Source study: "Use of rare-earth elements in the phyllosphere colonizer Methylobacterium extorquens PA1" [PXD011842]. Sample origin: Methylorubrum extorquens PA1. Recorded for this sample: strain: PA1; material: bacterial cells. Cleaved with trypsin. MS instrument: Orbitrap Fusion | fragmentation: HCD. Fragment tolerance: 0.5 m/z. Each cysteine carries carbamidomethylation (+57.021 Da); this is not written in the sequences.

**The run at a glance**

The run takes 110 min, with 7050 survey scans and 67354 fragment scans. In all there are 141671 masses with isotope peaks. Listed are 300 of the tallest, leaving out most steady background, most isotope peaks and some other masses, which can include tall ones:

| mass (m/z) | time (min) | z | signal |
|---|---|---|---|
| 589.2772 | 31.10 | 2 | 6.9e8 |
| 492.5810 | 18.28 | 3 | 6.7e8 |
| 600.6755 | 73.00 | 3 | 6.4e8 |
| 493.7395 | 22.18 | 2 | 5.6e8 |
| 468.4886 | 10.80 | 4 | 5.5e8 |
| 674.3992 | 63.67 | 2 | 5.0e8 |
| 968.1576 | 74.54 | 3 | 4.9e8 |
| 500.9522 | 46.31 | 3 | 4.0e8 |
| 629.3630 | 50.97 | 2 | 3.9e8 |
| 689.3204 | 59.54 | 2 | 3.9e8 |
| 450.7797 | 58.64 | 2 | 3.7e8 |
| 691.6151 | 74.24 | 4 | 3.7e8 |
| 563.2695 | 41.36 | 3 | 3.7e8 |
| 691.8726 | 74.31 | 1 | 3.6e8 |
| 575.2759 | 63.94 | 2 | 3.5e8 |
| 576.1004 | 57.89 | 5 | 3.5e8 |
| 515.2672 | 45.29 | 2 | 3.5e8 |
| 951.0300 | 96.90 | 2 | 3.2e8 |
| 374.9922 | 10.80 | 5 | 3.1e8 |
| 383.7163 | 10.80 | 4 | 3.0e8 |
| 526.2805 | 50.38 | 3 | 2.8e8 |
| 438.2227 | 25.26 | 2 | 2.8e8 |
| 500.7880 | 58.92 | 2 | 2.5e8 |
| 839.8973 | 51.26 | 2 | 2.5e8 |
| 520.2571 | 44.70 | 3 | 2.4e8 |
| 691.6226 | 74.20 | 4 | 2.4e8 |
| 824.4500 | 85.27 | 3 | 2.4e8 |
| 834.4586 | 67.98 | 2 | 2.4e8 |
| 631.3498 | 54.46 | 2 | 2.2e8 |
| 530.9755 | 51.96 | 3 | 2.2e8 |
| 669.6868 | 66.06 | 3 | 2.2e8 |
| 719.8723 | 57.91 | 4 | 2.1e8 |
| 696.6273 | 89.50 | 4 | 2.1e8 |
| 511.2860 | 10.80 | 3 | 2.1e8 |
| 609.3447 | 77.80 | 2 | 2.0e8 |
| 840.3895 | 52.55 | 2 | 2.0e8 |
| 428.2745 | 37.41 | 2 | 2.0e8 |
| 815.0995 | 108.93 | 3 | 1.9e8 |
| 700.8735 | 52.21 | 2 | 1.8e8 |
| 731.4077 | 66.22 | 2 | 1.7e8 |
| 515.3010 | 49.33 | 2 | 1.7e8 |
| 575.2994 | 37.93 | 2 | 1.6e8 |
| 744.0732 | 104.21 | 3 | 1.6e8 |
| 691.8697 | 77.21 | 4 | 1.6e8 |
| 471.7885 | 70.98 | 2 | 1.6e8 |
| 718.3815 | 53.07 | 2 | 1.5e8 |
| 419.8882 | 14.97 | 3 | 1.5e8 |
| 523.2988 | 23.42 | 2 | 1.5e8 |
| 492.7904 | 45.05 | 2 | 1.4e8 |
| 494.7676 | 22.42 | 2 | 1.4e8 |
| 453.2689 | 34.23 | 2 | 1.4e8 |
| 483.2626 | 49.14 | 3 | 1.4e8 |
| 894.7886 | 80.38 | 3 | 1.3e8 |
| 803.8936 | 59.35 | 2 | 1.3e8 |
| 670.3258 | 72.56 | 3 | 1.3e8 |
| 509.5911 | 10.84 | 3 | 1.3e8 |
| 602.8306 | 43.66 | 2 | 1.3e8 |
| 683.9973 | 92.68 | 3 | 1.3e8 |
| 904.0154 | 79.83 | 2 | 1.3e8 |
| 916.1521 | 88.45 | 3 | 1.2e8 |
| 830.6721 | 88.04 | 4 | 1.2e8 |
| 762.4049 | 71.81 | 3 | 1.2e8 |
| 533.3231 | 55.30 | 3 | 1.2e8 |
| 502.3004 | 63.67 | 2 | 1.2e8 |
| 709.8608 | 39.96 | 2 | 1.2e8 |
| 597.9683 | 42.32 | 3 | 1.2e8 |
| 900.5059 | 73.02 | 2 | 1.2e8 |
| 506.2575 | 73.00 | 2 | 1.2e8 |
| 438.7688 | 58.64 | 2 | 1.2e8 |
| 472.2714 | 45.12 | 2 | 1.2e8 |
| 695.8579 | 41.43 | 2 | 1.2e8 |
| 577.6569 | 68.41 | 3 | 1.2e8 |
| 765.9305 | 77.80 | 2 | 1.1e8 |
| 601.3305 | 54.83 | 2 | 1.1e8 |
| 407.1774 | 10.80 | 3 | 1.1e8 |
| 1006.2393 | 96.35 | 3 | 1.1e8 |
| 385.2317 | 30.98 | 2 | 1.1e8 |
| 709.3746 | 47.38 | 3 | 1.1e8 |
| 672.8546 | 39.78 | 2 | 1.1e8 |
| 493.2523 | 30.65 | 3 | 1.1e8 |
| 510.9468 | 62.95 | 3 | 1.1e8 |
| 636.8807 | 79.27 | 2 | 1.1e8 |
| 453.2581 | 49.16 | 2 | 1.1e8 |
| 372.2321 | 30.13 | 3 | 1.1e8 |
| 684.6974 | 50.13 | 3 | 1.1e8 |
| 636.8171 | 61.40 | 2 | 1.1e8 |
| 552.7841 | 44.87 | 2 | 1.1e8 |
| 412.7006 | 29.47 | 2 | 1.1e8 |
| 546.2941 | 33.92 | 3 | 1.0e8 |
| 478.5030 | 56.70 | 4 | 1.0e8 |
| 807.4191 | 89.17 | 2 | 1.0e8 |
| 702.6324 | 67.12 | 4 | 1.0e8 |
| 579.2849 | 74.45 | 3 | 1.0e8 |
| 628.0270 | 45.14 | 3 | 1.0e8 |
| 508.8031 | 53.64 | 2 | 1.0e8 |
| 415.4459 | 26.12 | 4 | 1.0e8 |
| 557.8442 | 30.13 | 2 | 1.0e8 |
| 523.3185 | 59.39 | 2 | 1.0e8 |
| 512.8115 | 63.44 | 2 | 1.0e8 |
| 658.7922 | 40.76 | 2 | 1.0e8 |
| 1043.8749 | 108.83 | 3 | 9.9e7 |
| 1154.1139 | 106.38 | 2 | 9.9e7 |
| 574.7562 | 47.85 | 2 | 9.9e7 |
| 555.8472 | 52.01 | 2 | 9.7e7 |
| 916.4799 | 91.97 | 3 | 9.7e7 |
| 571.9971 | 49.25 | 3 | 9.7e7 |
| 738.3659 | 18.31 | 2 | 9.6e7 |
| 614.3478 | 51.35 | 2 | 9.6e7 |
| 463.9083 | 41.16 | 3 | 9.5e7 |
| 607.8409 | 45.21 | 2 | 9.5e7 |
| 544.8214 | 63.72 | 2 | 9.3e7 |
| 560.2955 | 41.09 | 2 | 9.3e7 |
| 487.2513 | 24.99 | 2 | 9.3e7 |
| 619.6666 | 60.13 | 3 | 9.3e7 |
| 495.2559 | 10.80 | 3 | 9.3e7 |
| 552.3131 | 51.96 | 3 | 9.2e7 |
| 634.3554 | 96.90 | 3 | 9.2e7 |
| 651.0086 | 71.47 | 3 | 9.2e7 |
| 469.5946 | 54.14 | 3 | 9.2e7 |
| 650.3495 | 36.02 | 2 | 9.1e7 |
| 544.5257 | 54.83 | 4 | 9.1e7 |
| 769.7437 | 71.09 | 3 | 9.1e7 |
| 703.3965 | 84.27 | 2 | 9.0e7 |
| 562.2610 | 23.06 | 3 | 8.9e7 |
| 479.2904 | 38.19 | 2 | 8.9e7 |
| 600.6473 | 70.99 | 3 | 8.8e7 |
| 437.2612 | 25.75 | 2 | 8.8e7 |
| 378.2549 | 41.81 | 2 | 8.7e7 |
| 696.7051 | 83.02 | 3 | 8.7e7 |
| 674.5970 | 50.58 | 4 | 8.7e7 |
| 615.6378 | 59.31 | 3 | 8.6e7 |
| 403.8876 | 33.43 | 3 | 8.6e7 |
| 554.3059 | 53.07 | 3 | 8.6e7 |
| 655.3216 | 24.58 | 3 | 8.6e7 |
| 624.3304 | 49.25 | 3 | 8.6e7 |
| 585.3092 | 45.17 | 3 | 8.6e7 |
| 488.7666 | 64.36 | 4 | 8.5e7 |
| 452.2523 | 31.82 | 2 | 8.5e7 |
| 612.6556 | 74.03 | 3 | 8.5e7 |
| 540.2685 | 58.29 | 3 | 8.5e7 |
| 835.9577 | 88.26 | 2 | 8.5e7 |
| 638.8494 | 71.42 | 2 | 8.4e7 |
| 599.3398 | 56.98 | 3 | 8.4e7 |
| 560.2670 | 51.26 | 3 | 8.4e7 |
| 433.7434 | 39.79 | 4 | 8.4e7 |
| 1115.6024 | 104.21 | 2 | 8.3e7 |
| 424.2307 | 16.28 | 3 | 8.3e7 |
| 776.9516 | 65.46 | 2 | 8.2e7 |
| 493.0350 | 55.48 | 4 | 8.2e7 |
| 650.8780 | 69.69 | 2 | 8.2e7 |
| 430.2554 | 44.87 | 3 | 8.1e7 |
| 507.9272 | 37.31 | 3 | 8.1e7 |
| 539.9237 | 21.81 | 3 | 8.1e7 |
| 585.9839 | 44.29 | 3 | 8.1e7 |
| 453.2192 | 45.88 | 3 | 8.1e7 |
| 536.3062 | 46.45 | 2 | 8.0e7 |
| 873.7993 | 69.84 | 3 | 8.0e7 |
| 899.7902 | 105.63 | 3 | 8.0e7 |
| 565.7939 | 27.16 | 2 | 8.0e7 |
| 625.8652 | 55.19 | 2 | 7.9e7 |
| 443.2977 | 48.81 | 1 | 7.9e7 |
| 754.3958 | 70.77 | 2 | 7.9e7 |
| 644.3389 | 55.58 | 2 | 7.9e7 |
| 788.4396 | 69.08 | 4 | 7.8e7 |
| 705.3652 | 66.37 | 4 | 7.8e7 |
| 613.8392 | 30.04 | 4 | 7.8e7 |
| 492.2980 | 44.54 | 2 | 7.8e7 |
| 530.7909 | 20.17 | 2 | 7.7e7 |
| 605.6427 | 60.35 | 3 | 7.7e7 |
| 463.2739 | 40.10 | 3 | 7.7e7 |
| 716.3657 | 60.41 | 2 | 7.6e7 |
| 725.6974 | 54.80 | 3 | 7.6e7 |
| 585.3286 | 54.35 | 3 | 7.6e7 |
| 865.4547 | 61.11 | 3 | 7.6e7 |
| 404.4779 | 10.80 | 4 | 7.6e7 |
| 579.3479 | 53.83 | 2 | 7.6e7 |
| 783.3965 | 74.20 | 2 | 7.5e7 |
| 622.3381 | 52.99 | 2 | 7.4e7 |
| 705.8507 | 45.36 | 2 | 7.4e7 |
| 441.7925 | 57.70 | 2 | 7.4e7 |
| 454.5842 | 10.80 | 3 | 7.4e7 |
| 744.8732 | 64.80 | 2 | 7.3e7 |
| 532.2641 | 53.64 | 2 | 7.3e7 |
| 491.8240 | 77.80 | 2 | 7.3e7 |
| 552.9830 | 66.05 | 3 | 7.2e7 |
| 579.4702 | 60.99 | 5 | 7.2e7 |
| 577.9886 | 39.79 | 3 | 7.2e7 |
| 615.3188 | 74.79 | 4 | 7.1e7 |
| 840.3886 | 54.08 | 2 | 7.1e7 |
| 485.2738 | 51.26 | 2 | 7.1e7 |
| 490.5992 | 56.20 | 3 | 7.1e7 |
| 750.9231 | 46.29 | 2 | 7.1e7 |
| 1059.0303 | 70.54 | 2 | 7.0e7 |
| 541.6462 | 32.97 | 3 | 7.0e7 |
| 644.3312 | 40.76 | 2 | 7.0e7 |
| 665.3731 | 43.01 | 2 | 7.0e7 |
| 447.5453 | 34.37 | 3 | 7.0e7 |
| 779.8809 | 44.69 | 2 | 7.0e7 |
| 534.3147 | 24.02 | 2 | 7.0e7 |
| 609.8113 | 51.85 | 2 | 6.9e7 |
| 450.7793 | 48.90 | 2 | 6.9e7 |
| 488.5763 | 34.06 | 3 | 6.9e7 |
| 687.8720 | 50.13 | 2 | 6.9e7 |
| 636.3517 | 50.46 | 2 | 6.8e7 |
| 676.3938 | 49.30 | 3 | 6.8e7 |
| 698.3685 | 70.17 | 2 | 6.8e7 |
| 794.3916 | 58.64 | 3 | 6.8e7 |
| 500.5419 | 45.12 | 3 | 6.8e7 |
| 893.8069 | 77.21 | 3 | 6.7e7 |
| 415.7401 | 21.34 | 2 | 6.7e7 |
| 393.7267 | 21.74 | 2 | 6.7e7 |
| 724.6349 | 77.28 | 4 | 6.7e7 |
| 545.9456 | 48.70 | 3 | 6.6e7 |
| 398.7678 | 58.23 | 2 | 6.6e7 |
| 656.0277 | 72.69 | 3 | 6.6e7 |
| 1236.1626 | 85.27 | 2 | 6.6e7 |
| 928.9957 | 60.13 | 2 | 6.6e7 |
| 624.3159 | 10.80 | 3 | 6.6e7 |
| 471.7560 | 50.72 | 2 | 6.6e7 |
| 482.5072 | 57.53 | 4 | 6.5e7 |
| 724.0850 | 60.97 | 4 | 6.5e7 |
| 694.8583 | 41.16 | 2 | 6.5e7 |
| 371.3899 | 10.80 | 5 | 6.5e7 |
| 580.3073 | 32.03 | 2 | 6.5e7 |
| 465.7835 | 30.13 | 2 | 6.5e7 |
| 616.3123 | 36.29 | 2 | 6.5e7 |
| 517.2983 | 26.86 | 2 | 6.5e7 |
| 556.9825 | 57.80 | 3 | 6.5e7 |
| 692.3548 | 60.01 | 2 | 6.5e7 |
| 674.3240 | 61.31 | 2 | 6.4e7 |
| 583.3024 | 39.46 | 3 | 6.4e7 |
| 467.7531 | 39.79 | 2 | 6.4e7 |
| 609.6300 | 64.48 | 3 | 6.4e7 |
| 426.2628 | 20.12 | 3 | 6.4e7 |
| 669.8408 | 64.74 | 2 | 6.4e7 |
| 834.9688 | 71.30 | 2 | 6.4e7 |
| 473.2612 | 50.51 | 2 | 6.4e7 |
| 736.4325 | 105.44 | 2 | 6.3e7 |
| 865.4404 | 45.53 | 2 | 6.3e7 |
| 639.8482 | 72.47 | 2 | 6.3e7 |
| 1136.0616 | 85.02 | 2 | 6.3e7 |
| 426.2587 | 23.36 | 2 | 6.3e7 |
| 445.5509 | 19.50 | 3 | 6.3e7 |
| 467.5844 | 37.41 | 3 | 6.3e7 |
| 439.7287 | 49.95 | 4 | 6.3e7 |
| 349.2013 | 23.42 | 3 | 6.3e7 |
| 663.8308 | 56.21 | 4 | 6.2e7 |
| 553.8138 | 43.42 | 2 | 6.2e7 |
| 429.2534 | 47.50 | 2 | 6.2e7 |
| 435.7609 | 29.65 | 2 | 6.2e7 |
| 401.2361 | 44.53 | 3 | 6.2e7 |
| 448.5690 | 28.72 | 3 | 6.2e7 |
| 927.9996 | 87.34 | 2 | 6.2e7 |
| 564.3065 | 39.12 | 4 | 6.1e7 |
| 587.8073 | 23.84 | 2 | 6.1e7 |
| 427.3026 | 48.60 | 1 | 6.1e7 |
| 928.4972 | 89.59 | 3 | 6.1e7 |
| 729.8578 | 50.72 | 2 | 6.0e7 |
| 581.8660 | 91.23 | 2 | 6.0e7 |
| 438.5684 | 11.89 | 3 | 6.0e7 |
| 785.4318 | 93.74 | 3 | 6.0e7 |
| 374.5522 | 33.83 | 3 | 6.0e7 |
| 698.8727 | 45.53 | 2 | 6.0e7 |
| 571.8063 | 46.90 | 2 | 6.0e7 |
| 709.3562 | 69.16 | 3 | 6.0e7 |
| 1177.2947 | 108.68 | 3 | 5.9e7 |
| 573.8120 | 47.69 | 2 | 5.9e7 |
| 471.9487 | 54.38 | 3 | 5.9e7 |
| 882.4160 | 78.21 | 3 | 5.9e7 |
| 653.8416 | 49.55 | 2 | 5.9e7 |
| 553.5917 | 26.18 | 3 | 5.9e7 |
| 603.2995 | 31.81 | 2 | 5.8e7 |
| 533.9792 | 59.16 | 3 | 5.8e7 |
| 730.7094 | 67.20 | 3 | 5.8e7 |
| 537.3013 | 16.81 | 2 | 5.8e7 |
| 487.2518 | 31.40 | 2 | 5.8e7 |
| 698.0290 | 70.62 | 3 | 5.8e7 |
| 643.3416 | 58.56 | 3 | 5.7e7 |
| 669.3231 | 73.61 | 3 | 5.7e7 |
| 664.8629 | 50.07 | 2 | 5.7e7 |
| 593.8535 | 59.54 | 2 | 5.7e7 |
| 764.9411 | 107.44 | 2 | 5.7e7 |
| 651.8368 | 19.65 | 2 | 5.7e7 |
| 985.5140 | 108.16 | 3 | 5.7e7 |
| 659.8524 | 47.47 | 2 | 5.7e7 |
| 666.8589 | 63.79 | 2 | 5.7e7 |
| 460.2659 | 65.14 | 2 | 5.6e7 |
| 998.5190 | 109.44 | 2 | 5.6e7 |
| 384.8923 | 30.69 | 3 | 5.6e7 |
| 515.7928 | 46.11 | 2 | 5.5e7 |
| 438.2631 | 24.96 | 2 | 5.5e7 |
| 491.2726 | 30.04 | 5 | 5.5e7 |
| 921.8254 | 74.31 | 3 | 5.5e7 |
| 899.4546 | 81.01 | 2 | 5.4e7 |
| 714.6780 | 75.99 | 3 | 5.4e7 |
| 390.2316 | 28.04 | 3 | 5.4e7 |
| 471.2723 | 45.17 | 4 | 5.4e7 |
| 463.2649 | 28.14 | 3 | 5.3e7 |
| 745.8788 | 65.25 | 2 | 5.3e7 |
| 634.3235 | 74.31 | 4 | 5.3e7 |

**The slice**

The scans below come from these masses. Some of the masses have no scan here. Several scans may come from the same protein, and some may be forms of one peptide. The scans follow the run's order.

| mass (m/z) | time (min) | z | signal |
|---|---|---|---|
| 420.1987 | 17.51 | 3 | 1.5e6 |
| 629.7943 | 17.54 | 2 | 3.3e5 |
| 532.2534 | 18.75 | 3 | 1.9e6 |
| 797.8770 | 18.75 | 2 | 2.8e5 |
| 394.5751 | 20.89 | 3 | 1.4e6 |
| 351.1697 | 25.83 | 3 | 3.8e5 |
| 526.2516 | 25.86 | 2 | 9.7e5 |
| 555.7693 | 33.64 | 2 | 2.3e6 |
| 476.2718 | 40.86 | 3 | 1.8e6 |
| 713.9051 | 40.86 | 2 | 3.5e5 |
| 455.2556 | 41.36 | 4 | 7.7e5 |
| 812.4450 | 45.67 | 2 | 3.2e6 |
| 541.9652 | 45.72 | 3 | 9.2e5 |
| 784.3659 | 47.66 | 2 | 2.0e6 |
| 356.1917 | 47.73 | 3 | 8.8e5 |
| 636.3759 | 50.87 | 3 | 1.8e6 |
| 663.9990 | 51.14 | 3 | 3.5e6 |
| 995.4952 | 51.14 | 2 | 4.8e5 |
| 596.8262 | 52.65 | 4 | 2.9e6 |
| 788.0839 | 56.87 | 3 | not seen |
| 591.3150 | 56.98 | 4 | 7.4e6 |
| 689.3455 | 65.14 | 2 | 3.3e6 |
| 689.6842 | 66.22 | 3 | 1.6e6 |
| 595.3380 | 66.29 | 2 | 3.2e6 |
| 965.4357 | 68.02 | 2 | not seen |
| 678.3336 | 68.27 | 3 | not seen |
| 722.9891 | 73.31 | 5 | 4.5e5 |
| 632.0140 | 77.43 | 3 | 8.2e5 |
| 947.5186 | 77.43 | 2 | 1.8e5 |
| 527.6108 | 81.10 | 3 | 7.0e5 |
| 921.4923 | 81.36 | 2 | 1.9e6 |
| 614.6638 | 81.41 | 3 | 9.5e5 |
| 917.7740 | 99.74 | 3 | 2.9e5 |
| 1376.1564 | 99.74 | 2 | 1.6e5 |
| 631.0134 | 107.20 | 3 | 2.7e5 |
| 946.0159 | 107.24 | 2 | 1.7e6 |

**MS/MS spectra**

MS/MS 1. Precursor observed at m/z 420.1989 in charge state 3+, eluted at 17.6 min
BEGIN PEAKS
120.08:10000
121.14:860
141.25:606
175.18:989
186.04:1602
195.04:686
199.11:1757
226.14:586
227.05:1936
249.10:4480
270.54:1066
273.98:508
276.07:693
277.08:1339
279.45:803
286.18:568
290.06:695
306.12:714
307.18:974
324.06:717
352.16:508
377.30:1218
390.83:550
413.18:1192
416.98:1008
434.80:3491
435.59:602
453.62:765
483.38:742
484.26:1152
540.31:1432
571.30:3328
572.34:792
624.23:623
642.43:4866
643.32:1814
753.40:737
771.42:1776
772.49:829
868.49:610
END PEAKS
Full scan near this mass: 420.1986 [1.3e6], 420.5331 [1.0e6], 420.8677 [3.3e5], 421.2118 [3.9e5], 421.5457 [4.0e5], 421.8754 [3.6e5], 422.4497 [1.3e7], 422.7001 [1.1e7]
Top hit: FENPEASAHTR, probability 0.99
Fragment matches: {"175.18": "y1", "276.07": "y2", "413.18": "y3", "484.26": "y4", "571.30": "y5", "286.18": "y5^2", "642.43": "y6", "771.42": "y7", "868.49": "y8", "434.80": "y8^2", "277.08": "b2", "753.40": "y7-18", "377.30": "y7-18^2", "249.10": "a2", "120.08": "immonium F", "572.34": "y5 isotope", "643.32": "y6 isotope", "772.49": "y7 isotope"}

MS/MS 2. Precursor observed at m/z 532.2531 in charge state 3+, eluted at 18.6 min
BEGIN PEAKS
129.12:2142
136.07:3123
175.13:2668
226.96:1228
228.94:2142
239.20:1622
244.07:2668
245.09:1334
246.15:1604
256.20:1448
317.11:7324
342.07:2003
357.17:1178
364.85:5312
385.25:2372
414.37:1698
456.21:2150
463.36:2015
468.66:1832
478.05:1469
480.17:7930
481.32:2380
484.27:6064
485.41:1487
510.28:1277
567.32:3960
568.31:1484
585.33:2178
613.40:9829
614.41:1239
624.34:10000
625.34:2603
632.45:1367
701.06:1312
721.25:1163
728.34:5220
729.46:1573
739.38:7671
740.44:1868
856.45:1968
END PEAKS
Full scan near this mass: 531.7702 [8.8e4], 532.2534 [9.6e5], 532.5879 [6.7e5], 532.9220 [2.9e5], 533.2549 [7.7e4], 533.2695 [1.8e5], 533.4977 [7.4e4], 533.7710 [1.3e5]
Top hit: VREVEDQDGSYAAR, probability 0.99
Fragment matches: {"175.13": "y1", "246.15": "y2", "317.11": "y3", "480.17": "y4", "567.32": "y5", "624.34": "y6", "739.38": "y7", "256.20": "b2", "385.25": "b3", "484.27": "b4", "613.40": "b5", "728.34": "b6", "364.85": "b6^2", "856.45": "b7", "239.20": "b2-17", "357.17": "a3", "585.33": "a5", "136.07": "immonium Y", "481.32": "y4 isotope", "485.41": "b4 isotope", "568.31": "y5 isotope", "614.41": "b5 isotope", "625.34": "y6 isotope", "729.46": "b6 isotope", "740.44": "y7 isotope"}

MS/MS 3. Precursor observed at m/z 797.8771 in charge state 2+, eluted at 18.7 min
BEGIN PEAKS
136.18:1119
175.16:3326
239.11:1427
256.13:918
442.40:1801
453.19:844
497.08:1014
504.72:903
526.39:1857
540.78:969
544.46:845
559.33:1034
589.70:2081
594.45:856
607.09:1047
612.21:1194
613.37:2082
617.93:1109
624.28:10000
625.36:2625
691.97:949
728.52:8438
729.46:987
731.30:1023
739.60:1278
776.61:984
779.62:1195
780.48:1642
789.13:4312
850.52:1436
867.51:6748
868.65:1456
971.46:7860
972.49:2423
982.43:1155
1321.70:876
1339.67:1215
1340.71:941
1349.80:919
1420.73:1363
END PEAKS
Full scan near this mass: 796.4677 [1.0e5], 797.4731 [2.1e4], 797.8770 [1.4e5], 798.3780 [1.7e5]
Same neutral mass as scan 2, in a different charge state and at about the same time. Shared peaks include that scan's b2, b5, b6, y1 and y6.
Top hit: VREVEDQDGSYAAR, probability 0.99
Fragment matches: {"175.16": "y1", "624.28": "y6", "867.51": "y8", "982.43": "y9", "1339.67": "y12", "256.13": "b2", "613.37": "b5", "728.52": "b6", "971.46": "b8", "1349.80": "b12", "1420.73": "b13", "850.52": "y8-17", "239.11": "b2-17", "1321.70": "a12 or y12-18", "789.13": "prec-18^2", "136.18": "immonium Y", "625.36": "y6 isotope", "729.46": "b6 isotope", "868.65": "y8 isotope", "972.49": "b8 isotope", "1340.71": "y12 isotope"}

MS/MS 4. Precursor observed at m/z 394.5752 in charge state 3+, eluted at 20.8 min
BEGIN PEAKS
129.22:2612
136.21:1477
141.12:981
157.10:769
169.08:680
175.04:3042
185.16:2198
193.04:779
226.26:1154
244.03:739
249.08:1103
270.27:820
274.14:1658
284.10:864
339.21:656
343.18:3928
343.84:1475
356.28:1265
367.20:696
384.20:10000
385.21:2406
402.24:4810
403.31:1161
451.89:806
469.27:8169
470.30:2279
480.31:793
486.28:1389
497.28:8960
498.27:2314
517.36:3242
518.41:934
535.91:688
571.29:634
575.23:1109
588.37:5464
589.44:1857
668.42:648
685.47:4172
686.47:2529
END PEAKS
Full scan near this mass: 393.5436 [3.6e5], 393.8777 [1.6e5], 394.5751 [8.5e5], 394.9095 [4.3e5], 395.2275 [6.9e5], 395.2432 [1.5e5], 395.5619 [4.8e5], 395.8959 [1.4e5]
Top hit: RLNLPADKVR, probability 0.99
Fragment matches: {"175.04": "y1", "274.14": "y2", "402.24": "y3", "517.36": "y4", "588.37": "y5", "685.47": "y6", "343.18": "y6^2", "270.27": "b2", "384.20": "b3", "497.28": "b4", "249.08": "b4^2", "157.10": "y1-18", "571.29": "y5-17", "668.42": "y6-17", "367.20": "b3-17", "480.31": "b4-17", "356.28": "a3", "469.27": "a4", "403.31": "y3 isotope", "498.27": "b4 isotope", "518.41": "y4 isotope", "589.44": "y5 isotope"}

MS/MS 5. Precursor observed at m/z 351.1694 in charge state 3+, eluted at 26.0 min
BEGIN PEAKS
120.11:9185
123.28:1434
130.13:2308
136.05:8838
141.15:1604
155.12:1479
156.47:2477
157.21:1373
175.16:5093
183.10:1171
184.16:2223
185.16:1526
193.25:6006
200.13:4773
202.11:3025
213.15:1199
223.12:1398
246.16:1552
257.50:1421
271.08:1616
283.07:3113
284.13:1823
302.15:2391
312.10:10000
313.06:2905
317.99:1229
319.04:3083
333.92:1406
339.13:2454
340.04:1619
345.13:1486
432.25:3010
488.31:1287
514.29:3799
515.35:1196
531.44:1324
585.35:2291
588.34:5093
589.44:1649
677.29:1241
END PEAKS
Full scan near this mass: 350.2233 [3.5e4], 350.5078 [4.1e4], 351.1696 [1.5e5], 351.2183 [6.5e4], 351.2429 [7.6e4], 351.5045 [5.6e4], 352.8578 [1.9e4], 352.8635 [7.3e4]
Top hit: NIFYSDHR, probability 0.90
Fragment matches: {"175.16": "y1", "312.10": "y2", "514.29": "y4", "677.29": "y5", "339.13": "y5^2", "200.13": "a2", "120.11": "immonium F", "136.05": "immonium Y", "515.35": "y4 isotope"}

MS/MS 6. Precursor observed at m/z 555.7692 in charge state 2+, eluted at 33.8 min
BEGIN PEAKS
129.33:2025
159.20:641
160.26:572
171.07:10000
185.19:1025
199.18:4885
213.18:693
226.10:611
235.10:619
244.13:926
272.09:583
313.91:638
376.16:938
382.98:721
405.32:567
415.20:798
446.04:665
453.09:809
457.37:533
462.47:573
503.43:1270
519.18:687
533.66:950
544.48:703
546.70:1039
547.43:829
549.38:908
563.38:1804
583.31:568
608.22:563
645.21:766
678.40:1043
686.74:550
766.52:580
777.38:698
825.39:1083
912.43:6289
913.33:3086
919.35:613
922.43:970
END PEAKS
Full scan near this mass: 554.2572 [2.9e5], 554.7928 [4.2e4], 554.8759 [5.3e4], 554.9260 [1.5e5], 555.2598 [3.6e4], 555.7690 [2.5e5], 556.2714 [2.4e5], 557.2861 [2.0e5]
Top hit: VVSFDDTEAK, probability 0.90
Fragment matches: {"563.38": "y5", "678.40": "y6", "825.39": "y7", "912.43": "y8", "199.18": "b2", "415.20": "b4-18", "171.07": "a2", "405.32": "a4", "546.70": "prec-18^2", "913.33": "y8 isotope"}

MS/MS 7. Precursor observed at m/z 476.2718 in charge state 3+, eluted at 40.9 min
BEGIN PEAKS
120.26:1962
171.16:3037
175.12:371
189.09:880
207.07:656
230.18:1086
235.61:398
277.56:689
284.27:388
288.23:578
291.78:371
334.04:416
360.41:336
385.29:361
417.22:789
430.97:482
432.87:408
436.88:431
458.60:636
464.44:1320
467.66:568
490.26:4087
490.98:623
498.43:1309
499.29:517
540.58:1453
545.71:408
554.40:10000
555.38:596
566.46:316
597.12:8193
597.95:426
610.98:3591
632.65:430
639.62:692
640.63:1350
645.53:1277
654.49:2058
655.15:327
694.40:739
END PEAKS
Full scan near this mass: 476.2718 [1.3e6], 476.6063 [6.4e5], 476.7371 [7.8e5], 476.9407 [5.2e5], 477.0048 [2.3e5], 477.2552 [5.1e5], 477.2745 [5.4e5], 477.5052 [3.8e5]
Top hit: VRELPLRDQLST, probability 0.99
Fragment matches: {"120.26": "y1", "207.07": "y2", "360.41": "y6^2", "385.29": "b3", "498.43": "b4", "432.87": "b7^2", "490.26": "b8^2", "554.40": "b9^2", "610.98": "b10^2", "654.49": "b11^2", "189.09": "y2-18", "645.53": "b11-18^2", "499.29": "b4 isotope"}

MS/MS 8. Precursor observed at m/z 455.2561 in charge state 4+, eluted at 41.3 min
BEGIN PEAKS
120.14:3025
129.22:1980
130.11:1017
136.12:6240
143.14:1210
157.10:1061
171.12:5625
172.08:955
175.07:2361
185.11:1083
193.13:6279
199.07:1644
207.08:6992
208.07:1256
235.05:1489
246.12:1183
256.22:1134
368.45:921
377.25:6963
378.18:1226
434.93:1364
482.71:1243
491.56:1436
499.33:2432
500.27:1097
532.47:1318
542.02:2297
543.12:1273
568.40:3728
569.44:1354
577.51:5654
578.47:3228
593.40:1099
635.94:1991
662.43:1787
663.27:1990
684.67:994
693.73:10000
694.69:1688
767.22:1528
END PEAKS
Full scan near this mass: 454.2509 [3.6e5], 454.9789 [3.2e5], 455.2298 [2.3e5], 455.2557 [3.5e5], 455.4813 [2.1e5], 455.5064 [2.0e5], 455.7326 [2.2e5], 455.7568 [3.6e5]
Top hit: VVSFDDTEAKKVPGVVK, probability 0.99
Fragment matches: {"246.12": "y2", "499.33": "y5", "635.94": "y12^2", "693.73": "y13^2", "767.22": "y14^2", "199.07": "b2", "663.27": "b6", "482.71": "b9^2", "171.12": "a2", "120.14": "immonium F", "500.27": "y5 isotope"}

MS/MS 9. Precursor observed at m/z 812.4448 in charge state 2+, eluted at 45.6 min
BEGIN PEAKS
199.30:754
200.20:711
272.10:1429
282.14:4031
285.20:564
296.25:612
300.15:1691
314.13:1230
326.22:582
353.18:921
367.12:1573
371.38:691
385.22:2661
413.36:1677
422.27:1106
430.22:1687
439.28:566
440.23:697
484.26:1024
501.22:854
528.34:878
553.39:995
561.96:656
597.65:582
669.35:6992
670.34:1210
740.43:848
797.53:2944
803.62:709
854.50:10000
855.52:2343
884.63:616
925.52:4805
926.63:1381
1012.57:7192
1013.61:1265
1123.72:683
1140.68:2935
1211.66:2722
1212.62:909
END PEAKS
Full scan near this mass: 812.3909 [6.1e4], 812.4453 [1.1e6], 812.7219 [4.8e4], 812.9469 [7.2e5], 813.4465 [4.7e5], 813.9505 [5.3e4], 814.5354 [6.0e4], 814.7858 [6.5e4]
Top hit: VSLIAQSAGGAPAAGTPR, probability 0.99
Fragment matches: {"430.22": "y4", "501.22": "y5", "669.35": "y7", "740.43": "y8", "797.53": "y9", "854.50": "y10", "925.52": "y11", "1012.57": "y12", "1140.68": "y13", "1211.66": "y14", "300.15": "b3", "413.36": "b4", "484.26": "b5", "884.63": "b10", "1123.72": "b13", "561.96": "y13-18^2", "282.14": "b3-18", "385.22": "a4", "272.10": "y2 or a3", "803.62": "prec-18^2", "670.34": "y7 isotope", "855.52": "y10 isotope", "926.63": "y11 isotope", "1013.61": "y12 isotope", "1212.62": "y14 isotope"}

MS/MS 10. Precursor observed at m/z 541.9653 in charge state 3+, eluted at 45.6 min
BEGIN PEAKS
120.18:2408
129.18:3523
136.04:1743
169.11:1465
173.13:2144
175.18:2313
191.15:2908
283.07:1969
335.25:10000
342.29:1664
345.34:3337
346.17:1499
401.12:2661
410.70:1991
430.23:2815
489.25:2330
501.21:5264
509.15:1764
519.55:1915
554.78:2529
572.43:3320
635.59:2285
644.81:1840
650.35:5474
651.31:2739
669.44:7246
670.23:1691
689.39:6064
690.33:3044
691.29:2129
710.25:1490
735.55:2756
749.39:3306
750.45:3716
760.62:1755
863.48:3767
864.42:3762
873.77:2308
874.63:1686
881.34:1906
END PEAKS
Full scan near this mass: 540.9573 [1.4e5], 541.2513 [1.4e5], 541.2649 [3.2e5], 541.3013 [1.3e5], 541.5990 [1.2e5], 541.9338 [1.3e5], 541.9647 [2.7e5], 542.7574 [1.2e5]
The same neutral mass as scan 9, at another charge and at about the same time. Shared peaks include scan 9's y4, y5 and y7.
Top hit: VSLIAQSAGGAPAAGTPR, probability 0.90
Fragment matches: {"175.18": "y1", "430.23": "y4", "501.21": "y5", "572.43": "y6", "669.44": "y7", "335.25": "y7^2", "169.11": "b2-18"}

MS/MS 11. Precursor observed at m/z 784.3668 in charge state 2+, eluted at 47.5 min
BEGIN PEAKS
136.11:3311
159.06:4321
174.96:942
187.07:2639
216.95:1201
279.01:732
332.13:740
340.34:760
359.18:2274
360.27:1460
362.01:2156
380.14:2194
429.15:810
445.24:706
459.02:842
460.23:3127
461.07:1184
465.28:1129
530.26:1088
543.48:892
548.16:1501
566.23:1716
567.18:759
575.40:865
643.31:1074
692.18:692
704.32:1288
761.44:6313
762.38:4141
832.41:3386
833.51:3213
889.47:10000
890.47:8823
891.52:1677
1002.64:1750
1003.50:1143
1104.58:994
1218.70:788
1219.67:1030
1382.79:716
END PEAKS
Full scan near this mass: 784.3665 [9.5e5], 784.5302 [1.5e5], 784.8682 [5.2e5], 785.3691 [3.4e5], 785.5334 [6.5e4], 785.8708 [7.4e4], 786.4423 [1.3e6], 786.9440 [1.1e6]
Top hit: SVYDTLGAGEDTPSR, probability 0.99
Fragment matches: {"174.96": "y1", "359.18": "y3", "460.23": "y4", "575.40": "y5", "704.32": "y6", "761.44": "y7", "832.41": "y8", "889.47": "y9", "445.24": "y9^2", "1002.64": "y10", "1218.70": "y12", "187.07": "b2", "465.28": "b4", "566.23": "b5", "543.48": "y11-18^2", "332.13": "b3-18", "548.16": "b5-18", "159.06": "a2", "136.11": "immonium Y", "461.07": "y4 isotope", "567.18": "b5 isotope", "1003.50": "y10 isotope"}

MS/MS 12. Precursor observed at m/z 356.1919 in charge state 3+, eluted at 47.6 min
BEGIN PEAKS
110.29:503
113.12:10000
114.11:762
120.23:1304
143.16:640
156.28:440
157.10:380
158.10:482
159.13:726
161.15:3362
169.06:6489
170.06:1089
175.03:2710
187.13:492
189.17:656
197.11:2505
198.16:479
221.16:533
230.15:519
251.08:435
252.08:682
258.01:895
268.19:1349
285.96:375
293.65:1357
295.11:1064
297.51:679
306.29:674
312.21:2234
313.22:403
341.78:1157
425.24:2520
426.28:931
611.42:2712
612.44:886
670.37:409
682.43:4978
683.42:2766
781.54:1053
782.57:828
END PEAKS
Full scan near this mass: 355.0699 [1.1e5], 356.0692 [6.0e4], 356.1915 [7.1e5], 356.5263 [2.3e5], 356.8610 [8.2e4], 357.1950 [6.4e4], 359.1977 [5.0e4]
Top hit: GMPVAWLHR, probability 0.99
Fragment matches: {"175.03": "y1", "312.21": "y2", "425.24": "y3", "611.42": "y4", "306.29": "y4^2", "682.43": "y5", "341.78": "y5^2", "781.54": "y6", "293.65": "y7^3", "189.17": "b2", "158.10": "y1-17", "295.11": "y2-17", "268.19": "b3-18", "161.15": "a2", "159.13": "immonium W", "426.28": "y3 isotope", "612.44": "y4 isotope", "683.42": "y5 isotope"}

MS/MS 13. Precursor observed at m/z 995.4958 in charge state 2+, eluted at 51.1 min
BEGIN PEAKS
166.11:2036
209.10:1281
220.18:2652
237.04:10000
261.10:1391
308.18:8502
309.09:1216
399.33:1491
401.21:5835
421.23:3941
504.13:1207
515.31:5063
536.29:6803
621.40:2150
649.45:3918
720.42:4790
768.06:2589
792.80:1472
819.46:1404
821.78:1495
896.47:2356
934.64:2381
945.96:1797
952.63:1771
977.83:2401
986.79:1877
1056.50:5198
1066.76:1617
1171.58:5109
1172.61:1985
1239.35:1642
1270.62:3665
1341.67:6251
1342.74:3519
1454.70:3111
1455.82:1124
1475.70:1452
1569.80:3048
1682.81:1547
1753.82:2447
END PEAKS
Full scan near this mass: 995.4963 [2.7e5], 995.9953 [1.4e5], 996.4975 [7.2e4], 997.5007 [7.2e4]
Top hit: VHAIDIAVDCGPQVNPER, probability 0.99
Fragment matches: {"401.21": "y3", "515.31": "y4", "896.47": "y8", "1056.50": "y9", "1171.58": "y10", "1270.62": "y11", "1341.67": "y12", "1454.70": "y13", "1569.80": "y14", "1682.81": "y15", "1753.82": "y16", "945.96": "y17^2", "237.04": "b2", "308.18": "b3", "421.23": "b4", "536.29": "b5", "649.45": "b6", "720.42": "b7", "819.46": "b8", "934.64": "b9", "1475.70": "b14", "209.10": "a2", "621.40": "a6", "986.79": "prec-18^2", "1172.61": "y10 isotope", "1342.74": "y12 isotope", "1455.82": "y13 isotope"}

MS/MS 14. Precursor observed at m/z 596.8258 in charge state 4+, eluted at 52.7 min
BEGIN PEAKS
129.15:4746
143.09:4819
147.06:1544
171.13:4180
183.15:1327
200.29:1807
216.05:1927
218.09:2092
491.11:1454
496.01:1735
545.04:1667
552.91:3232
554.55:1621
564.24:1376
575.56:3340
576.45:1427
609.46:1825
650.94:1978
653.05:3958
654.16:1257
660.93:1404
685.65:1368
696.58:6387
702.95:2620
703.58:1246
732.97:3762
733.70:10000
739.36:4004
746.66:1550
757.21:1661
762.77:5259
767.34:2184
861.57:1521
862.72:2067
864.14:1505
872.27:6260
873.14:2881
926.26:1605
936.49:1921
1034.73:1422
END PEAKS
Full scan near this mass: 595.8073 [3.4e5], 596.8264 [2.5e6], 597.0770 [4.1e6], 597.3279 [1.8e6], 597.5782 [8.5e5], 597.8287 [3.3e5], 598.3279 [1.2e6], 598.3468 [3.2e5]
Top hit: VAQSQKPLEVSIDKDGNPFIAK, probability 0.99
Fragment matches: {"147.06": "y1", "218.09": "y2", "861.57": "y8", "552.91": "y10^2", "609.46": "y11^2", "653.05": "y12^2", "767.34": "y14^2", "872.27": "y16^2", "936.49": "y17^2", "171.13": "b2", "739.36": "b7", "491.11": "b9^2", "685.65": "b19^3", "129.15": "y1-18", "1034.73": "y19-18^2", "143.09": "a2", "575.56": "y5 or b11-18^2", "762.77": "b14^2 or y21^3"}

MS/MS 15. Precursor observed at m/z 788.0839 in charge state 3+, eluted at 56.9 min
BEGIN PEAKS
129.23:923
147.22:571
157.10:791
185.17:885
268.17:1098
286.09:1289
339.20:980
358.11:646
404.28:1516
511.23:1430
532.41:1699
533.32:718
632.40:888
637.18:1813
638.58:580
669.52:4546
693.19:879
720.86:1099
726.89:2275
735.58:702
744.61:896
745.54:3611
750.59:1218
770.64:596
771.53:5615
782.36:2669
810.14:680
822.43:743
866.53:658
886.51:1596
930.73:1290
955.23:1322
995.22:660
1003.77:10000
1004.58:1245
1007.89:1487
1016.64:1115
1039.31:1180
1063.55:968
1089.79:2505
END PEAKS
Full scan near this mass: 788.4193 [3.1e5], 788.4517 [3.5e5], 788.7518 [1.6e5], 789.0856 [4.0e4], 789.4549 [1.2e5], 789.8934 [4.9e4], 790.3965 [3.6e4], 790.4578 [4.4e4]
Top hit: LATAPHQGDRLDVEDLQTALAK, probability 0.99
Fragment matches: {"147.22": "y1", "744.61": "y7", "822.43": "y15^2", "886.51": "y16^2", "955.23": "y17^2", "637.18": "y17^3", "1003.77": "y18^2", "669.52": "y18^3", "1039.31": "y19^2", "693.19": "y19^3", "1089.79": "y20^2", "726.89": "y20^3", "750.59": "y21^3", "185.17": "b2", "286.09": "b3", "638.58": "b12^2", "810.14": "b15^2", "866.53": "b16^2", "930.73": "b17^2", "1016.64": "b19^2", "268.17": "b3-18", "339.20": "b4-18", "157.10": "a2", "782.36": "prec-18^3"}

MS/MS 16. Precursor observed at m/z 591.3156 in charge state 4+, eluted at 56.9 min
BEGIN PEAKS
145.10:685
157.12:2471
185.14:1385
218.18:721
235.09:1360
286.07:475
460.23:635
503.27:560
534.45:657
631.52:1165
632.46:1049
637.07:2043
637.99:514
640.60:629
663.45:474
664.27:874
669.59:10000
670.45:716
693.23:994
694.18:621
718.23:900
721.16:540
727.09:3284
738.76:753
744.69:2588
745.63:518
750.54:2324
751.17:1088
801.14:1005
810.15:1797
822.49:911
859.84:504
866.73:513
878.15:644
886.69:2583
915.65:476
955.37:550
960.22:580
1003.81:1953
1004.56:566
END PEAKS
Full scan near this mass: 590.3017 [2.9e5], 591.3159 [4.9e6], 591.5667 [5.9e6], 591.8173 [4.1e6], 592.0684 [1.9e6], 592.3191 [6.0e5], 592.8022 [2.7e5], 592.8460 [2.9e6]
The same neutral mass as scan 15, in a different charge state and at about the same time. Shared peaks include scan 15's y16^2, y17^2, y17^3, y18^2, y18^3, y19^3, y20^3 and y21^3.
Top hit: LATAPHQGDRLDVEDLQTALAK, probability 0.99
Fragment matches: {"218.18": "y2", "503.27": "y5", "631.52": "y6", "822.49": "y15^2", "886.69": "y16^2", "955.37": "y17^2", "637.07": "y17^3", "1003.81": "y18^2", "669.59": "y18^3", "693.23": "y19^3", "727.09": "y20^3", "750.54": "y21^3", "185.14": "b2", "286.07": "b3", "810.15": "b15^2", "866.73": "b16^2", "801.14": "b15-18^2", "157.12": "a2", "744.69": "y7 or y21-18^3"}

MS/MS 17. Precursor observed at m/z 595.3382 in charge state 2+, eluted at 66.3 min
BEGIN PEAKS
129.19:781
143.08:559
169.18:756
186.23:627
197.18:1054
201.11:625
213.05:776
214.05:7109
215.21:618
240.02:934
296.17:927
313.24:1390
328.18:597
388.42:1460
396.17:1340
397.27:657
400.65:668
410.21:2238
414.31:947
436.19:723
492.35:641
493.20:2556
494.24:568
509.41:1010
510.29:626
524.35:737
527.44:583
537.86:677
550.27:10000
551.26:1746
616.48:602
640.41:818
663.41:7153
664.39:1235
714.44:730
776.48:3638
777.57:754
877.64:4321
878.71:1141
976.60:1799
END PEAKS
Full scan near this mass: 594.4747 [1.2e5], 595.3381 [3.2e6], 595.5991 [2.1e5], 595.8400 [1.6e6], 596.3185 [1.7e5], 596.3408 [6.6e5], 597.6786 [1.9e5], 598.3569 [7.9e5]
Top hit: VNVTLLGGGFGR, probability 0.99
Fragment matches: {"436.19": "y4", "493.20": "y5", "550.27": "y6", "663.41": "y7", "776.48": "y8", "877.64": "y9", "976.60": "y10", "214.05": "b2", "313.24": "b3", "414.31": "b4", "527.44": "b5", "640.41": "b6", "197.18": "b2-17", "296.17": "b3-17", "396.17": "b4-18", "509.41": "b5-18", "186.23": "a2", "494.24": "y5 isotope", "551.26": "y6 isotope", "664.39": "y7 isotope", "777.57": "y8 isotope", "878.71": "y9 isotope"}

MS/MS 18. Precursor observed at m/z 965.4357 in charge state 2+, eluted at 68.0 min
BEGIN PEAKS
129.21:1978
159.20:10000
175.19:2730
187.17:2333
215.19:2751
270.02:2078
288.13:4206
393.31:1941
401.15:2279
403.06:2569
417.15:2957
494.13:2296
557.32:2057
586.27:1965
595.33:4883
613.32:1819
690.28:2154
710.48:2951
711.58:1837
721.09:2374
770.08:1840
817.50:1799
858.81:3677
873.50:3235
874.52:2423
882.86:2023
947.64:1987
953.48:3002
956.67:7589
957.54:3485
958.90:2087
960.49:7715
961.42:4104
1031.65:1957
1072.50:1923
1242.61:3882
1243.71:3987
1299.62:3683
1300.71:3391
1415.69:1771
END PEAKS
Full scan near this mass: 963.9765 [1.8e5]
Top hit: ITWDDGPNASYDTTAFR, probability 0.99
Fragment matches: {"175.19": "y1", "393.31": "y3", "494.13": "y4", "595.33": "y5", "710.48": "y6", "873.50": "y7", "960.49": "y8", "1031.65": "y9", "1242.61": "y11", "1299.62": "y12", "858.81": "y15^2", "215.19": "b2", "401.15": "b3", "613.32": "b5-18", "953.48": "b9-17", "187.17": "a2", "956.67": "prec-18^2", "159.20": "immonium W", "961.42": "y8 isotope", "1300.71": "y12 isotope"}

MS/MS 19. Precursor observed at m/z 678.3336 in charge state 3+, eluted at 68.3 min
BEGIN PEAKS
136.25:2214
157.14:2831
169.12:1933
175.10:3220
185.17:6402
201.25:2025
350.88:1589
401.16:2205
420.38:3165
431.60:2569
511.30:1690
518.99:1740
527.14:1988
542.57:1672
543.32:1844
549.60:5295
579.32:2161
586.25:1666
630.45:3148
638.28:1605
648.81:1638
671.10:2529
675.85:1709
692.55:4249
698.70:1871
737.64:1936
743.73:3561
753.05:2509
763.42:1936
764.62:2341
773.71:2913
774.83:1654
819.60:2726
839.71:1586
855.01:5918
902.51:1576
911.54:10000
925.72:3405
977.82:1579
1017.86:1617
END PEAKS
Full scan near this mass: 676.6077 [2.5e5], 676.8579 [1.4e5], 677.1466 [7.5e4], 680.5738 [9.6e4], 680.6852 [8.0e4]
Compared with scan 13, the neutral mass is about 43.00 Da heavier. Shared peaks include that scan's y3. Moved by the same mass: scan 13's b5 to 579.32, b6 to 692.55, b7 to 763.42.
Top hit: [Carbamyl]-VHAIDIAVDCGPQVNPER, probability 0.85
Fragment matches: {"175.10": "y1", "401.16": "y3", "201.25": "y3^2", "420.38": "y7^2", "586.25": "y10^2", "579.32": "b5", "692.55": "b6", "763.42": "b7", "157.14": "y1-18"}

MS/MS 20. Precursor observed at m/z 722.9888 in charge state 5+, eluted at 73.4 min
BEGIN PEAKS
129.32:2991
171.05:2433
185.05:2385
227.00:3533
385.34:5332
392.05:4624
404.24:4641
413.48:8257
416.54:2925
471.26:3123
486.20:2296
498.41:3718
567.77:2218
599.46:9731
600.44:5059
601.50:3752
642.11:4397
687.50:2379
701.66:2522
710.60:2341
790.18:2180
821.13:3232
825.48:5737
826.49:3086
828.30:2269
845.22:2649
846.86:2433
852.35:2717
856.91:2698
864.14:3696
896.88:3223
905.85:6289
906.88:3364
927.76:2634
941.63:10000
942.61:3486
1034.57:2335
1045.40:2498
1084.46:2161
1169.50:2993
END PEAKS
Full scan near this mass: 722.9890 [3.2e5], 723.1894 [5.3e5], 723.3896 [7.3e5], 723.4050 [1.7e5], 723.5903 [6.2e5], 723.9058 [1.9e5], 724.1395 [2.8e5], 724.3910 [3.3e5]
Top hit: VAQSQKPLEVSIDKDGNPFIAKDGFTPETILPR, probability 0.90
Fragment matches: {"385.34": "y3", "498.41": "y4", "599.46": "y5", "825.48": "y7", "413.48": "y7^2", "687.50": "y12^2", "171.05": "b2", "905.85": "b17^2", "1084.46": "b20^2", "846.86": "b24^3", "486.20": "a5", "600.44": "y5 isotope", "826.49": "y7 isotope"}

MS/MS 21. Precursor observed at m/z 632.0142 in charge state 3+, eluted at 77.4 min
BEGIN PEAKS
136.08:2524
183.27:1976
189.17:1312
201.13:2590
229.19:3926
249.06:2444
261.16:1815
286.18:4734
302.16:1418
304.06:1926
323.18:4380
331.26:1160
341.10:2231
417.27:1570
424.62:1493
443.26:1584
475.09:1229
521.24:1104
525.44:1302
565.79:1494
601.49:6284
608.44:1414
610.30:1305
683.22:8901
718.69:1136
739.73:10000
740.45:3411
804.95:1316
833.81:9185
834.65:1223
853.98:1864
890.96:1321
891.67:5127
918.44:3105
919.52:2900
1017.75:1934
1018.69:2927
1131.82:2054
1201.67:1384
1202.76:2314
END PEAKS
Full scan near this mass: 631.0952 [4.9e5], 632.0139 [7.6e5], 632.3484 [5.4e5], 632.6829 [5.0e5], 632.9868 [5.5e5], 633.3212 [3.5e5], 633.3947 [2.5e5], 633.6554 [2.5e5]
Top hit: LDGMLYALVARPAVYGGK, probability 0.99
Fragment matches: {"261.16": "y3", "918.44": "y9", "1017.75": "y10", "565.79": "y11^2", "1201.67": "y12", "601.49": "y12^2", "683.22": "y13^2", "739.73": "y14^2", "804.95": "y15^2", "833.81": "y16^2", "890.96": "y17^2", "229.19": "b2", "286.18": "b3", "417.27": "b4", "201.13": "a2", "136.08": "immonium Y"}

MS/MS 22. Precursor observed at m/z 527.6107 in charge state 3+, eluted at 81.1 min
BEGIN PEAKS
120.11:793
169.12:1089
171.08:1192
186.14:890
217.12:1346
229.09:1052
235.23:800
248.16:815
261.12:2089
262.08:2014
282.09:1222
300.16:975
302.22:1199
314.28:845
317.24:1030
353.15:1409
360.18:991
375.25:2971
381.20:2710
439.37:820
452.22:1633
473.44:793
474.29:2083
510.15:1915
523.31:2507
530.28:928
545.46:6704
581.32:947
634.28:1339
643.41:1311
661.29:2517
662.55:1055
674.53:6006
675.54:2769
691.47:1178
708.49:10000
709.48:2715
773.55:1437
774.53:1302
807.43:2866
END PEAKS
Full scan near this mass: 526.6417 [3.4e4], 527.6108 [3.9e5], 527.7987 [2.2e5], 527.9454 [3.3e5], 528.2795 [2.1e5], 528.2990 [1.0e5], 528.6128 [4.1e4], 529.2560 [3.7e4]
Top hit: IMEVMGLVGQAGFTK, probability 0.99
Fragment matches: {"248.16": "y2", "452.22": "y4", "523.31": "y5", "708.49": "y7", "807.43": "y8", "473.44": "b4", "661.29": "b6", "634.28": "y6-17", "217.12": "a2", "120.11": "immonium F", "709.48": "y7 isotope"}

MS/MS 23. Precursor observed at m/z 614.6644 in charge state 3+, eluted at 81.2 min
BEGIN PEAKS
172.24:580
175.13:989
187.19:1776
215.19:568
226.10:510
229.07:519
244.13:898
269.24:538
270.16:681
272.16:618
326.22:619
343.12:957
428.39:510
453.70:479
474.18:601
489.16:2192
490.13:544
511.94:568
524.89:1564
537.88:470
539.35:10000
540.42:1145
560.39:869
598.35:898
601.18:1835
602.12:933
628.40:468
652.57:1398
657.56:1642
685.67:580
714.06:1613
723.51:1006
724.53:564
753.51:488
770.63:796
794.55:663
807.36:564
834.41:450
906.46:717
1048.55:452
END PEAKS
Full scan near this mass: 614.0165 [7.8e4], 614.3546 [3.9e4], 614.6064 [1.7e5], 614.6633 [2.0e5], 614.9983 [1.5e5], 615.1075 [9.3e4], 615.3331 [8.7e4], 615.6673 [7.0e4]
Top hit: TLGYGDVAEAAAALPVPAR, probability 0.99
Fragment matches: {"175.13": "y1", "343.12": "y3", "172.24": "y3^2", "539.35": "y5", "270.16": "y5^2", "723.51": "y7", "794.55": "y8", "215.19": "b2", "272.16": "b3", "906.46": "b9", "453.70": "b9^2", "489.16": "b10^2", "1048.55": "b11", "524.89": "b11^2", "834.41": "b18^2", "229.07": "y2-17", "326.22": "y3-17", "474.18": "b5-18", "187.19": "a2", "244.13": "a3", "652.57": "b14^2 or y6", "540.42": "y5 isotope", "724.53": "y7 isotope"}

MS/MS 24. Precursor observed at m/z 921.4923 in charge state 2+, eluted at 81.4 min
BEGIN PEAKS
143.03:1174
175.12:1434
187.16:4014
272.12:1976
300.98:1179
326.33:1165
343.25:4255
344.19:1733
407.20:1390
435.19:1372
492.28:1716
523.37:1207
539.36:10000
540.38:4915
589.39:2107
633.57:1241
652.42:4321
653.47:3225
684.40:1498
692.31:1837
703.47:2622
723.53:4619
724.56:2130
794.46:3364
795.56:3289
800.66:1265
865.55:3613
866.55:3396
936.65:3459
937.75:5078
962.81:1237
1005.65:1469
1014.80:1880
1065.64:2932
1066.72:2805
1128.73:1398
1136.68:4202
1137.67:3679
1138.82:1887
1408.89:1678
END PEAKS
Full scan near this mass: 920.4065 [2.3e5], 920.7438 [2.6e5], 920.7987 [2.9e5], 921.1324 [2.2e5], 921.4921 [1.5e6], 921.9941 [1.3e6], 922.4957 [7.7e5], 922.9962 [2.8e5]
The same neutral mass as scan 23, in a different charge state and at about the same time. The peaks in common include scan 23's b3, y1, y3, y5, y7 and y8.
Top hit: TLGYGDVAEAAAALPVPAR, probability 0.99
Fragment matches: {"175.12": "y1", "343.25": "y3", "539.36": "y5", "652.42": "y6", "723.53": "y7", "794.46": "y8", "865.55": "y9", "936.65": "y10", "1065.64": "y11", "1136.68": "y12", "272.12": "b3", "435.19": "b4", "492.28": "b5", "589.39": "b6-18", "187.16": "a2", "407.20": "a4", "724.56": "y7 isotope", "1137.67": "y12 isotope"}

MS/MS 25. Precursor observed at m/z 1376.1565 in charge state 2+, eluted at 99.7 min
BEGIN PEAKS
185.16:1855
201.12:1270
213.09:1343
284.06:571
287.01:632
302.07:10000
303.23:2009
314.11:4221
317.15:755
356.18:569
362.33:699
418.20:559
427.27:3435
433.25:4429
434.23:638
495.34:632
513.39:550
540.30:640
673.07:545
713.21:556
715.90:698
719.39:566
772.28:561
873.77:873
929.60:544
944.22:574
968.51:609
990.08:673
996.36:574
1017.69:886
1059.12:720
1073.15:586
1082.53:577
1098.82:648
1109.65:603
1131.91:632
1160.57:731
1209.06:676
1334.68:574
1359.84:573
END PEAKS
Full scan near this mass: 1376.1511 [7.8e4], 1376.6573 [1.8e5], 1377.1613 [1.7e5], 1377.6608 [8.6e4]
Top hit: LAELLGYDEEDLSSDRLIQSAMPDA, probability 0.90
Fragment matches: {"302.07": "y3", "433.25": "y4", "719.39": "y7", "996.36": "y18^2", "185.16": "b2", "314.11": "b3", "427.27": "b4", "540.30": "b5", "284.06": "y3-18", "434.23": "y4 isotope"}

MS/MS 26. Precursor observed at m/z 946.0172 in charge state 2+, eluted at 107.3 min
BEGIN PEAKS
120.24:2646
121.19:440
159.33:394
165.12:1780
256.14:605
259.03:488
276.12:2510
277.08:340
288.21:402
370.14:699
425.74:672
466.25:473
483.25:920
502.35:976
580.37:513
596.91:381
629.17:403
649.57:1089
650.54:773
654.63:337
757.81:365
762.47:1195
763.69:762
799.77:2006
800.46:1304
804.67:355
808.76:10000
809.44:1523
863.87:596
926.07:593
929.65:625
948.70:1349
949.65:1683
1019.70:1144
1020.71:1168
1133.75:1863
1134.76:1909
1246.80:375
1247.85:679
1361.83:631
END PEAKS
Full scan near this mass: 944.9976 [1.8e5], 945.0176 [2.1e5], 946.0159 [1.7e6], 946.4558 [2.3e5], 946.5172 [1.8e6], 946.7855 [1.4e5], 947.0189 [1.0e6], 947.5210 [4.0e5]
Top hit: FQPGTNLNAWLFTILR, probability 0.99
Fragment matches: {"288.21": "y2", "502.35": "y4", "649.57": "y5", "762.47": "y6", "948.70": "y7", "1019.70": "y8", "1133.75": "y9", "1246.80": "y10", "808.76": "y14^2", "276.12": "b2", "799.77": "y14-18^2", "259.03": "b2-17", "1361.83": "a12", "159.33": "immonium W"}

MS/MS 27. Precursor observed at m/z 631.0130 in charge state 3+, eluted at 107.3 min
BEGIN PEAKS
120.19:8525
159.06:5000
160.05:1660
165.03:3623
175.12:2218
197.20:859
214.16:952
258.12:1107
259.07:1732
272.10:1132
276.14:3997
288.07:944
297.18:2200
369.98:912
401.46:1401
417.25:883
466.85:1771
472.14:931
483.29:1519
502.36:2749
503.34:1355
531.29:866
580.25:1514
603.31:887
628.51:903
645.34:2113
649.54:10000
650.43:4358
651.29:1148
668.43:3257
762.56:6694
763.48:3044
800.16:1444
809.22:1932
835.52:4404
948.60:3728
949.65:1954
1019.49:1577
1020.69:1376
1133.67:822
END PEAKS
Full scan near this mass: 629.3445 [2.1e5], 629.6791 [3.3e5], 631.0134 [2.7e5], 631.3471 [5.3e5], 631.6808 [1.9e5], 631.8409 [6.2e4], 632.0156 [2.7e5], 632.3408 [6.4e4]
The same neutral mass as scan 26, at another charge and at about the same time. Shared peaks include that scan's b2, y4, y5, y6, y7, y8 and y9.
Top hit: FQPGTNLNAWLFTILR, probability 0.99
Fragment matches: {"175.12": "y1", "401.46": "y3", "502.36": "y4", "649.54": "y5", "762.56": "y6", "948.60": "y7", "1019.49": "y8", "1133.67": "y9", "276.14": "b2", "531.29": "b5", "645.34": "b6", "472.14": "b9^2", "258.12": "b2-18", "259.07": "b2-17", "120.19": "immonium F", "159.06": "immonium W", "650.43": "y5 isotope", "763.48": "y6 isotope", "949.65": "y7 isotope"}

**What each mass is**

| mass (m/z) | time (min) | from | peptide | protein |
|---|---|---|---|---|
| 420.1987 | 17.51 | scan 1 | FENPEASAHTR | Xanthine dehydrogenase family protein molybdopterin-binding subunit (A0AAX3WDQ1) |
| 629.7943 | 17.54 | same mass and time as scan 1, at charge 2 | FENPEASAHTR | Xanthine dehydrogenase family protein molybdopterin-binding subunit (A0AAX3WDQ1) |
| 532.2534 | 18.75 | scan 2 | VREVEDQDGSYAAR | ecfG |
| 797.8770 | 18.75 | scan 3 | VREVEDQDGSYAAR | ecfG |
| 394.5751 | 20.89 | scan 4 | RLNLPADKVR | Xanthine dehydrogenase family protein molybdopterin-binding subunit (A0AAX3WDQ1) |
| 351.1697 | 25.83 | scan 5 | NIFYSDHR | ecfG |
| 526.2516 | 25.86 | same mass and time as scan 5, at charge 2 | NIFYSDHR | ecfG |
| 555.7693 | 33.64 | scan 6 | VVSFDDTEAK | Xanthine dehydrogenase family protein molybdopterin-binding subunit (A0AAX3WDQ1) |
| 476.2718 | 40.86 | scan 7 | VRELPLRDQLST | Xanthine dehydrogenase family protein molybdopterin-binding subunit (A0AAX3WDQ1) |
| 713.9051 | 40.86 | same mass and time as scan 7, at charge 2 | VRELPLRDQLST | Xanthine dehydrogenase family protein molybdopterin-binding subunit (A0AAX3WDQ1) |
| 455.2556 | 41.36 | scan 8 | VVSFDDTEAKKVPGVVK | Xanthine dehydrogenase family protein molybdopterin-binding subunit (A0AAX3WDQ1) |
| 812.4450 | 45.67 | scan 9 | VSLIAQSAGGAPAAGTPR | tolR |
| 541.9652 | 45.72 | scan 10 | VSLIAQSAGGAPAAGTPR | tolR |
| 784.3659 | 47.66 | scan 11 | SVYDTLGAGEDTPSR | ecfG |
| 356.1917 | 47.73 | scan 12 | GMPVAWLHR | Xanthine dehydrogenase family protein molybdopterin-binding subunit (A0AAX3WDQ1) |
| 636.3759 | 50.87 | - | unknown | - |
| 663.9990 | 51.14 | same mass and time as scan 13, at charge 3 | VHAIDIAVDCGPQVNPER | Xanthine dehydrogenase family protein molybdopterin-binding subunit (A0AAX3WDQ1) |
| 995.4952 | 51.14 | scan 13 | VHAIDIAVDCGPQVNPER | Xanthine dehydrogenase family protein molybdopterin-binding subunit (A0AAX3WDQ1) |
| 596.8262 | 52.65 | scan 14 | VAQSQKPLEVSIDKDGNPFIAK | tolR |
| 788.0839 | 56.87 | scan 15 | LATAPHQGDRLDVEDLQTALAK | ecfG |
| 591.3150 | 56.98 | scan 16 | LATAPHQGDRLDVEDLQTALAK | ecfG |
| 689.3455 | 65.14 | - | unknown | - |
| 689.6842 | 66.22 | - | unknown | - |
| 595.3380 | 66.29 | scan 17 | VNVTLLGGGFGR | Xanthine dehydrogenase family protein molybdopterin-binding subunit (A0AAX3WDQ1) |
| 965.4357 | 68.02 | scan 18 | ITWDDGPNASYDTTAFR | Xanthine dehydrogenase family protein molybdopterin-binding subunit (A0AAX3WDQ1) |
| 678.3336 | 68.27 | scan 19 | [Carbamyl]-VHAIDIAVDCGPQVNPER | Xanthine dehydrogenase family protein molybdopterin-binding subunit (A0AAX3WDQ1) |
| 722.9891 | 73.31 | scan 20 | VAQSQKPLEVSIDKDGNPFIAKDGFTPETILPR | tolR |
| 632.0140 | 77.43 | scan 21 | LDGMLYALVARPAVYGGK | Xanthine dehydrogenase family protein molybdopterin-binding subunit (A0AAX3WDQ1) |
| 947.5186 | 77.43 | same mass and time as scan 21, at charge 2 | LDGMLYALVARPAVYGGK | Xanthine dehydrogenase family protein molybdopterin-binding subunit (A0AAX3WDQ1) |
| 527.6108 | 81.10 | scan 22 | IMEVMGLVGQAGFTK | tolR |
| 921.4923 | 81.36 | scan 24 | TLGYGDVAEAAAALPVPAR | Xanthine dehydrogenase family protein molybdopterin-binding subunit (A0AAX3WDQ1) |
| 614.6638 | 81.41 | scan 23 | TLGYGDVAEAAAALPVPAR | Xanthine dehydrogenase family protein molybdopterin-binding subunit (A0AAX3WDQ1) |
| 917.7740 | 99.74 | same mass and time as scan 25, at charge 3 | LAELLGYDEEDLSSDRLIQSAMPDA | ecfG |
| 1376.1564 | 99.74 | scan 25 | LAELLGYDEEDLSSDRLIQSAMPDA | ecfG |
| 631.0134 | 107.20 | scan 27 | FQPGTNLNAWLFTILR | ecfG |
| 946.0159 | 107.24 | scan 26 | FQPGTNLNAWLFTILR | ecfG |

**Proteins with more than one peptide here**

- Scans 1, 4, 6, 7, 8, 12, 13, 17, 18, 19, 21, 23 and 24: 11 peptides of Xanthine dehydrogenase family protein molybdopterin-binding subunit (KEC54_26000, A0AAX3WDQ1, Methylorubrum extorquens). These scans cover residues 191-209, 249-283, 321-337, 415-436, 489-497, 535-545, 666-683 and 772-783 of its 783 residues.
- Scans 2, 3, 5, 11, 15, 16, 25, 26 and 27: 6 peptides of RNA polymerase sigma factor (ecfG, A0A1S1P3C6, Methylorubrum extorquens). These scans cover residues 35-49, 115-138, 141-176 and 220-244 of its 244 residues.
- Scans 9, 10, 14, 20 and 22: 4 peptides of Protein TolR (tolR, A0AAX3WMH1, Methylorubrum extorquens). These scans cover residues 63-95 and 121-153 of its 153 residues.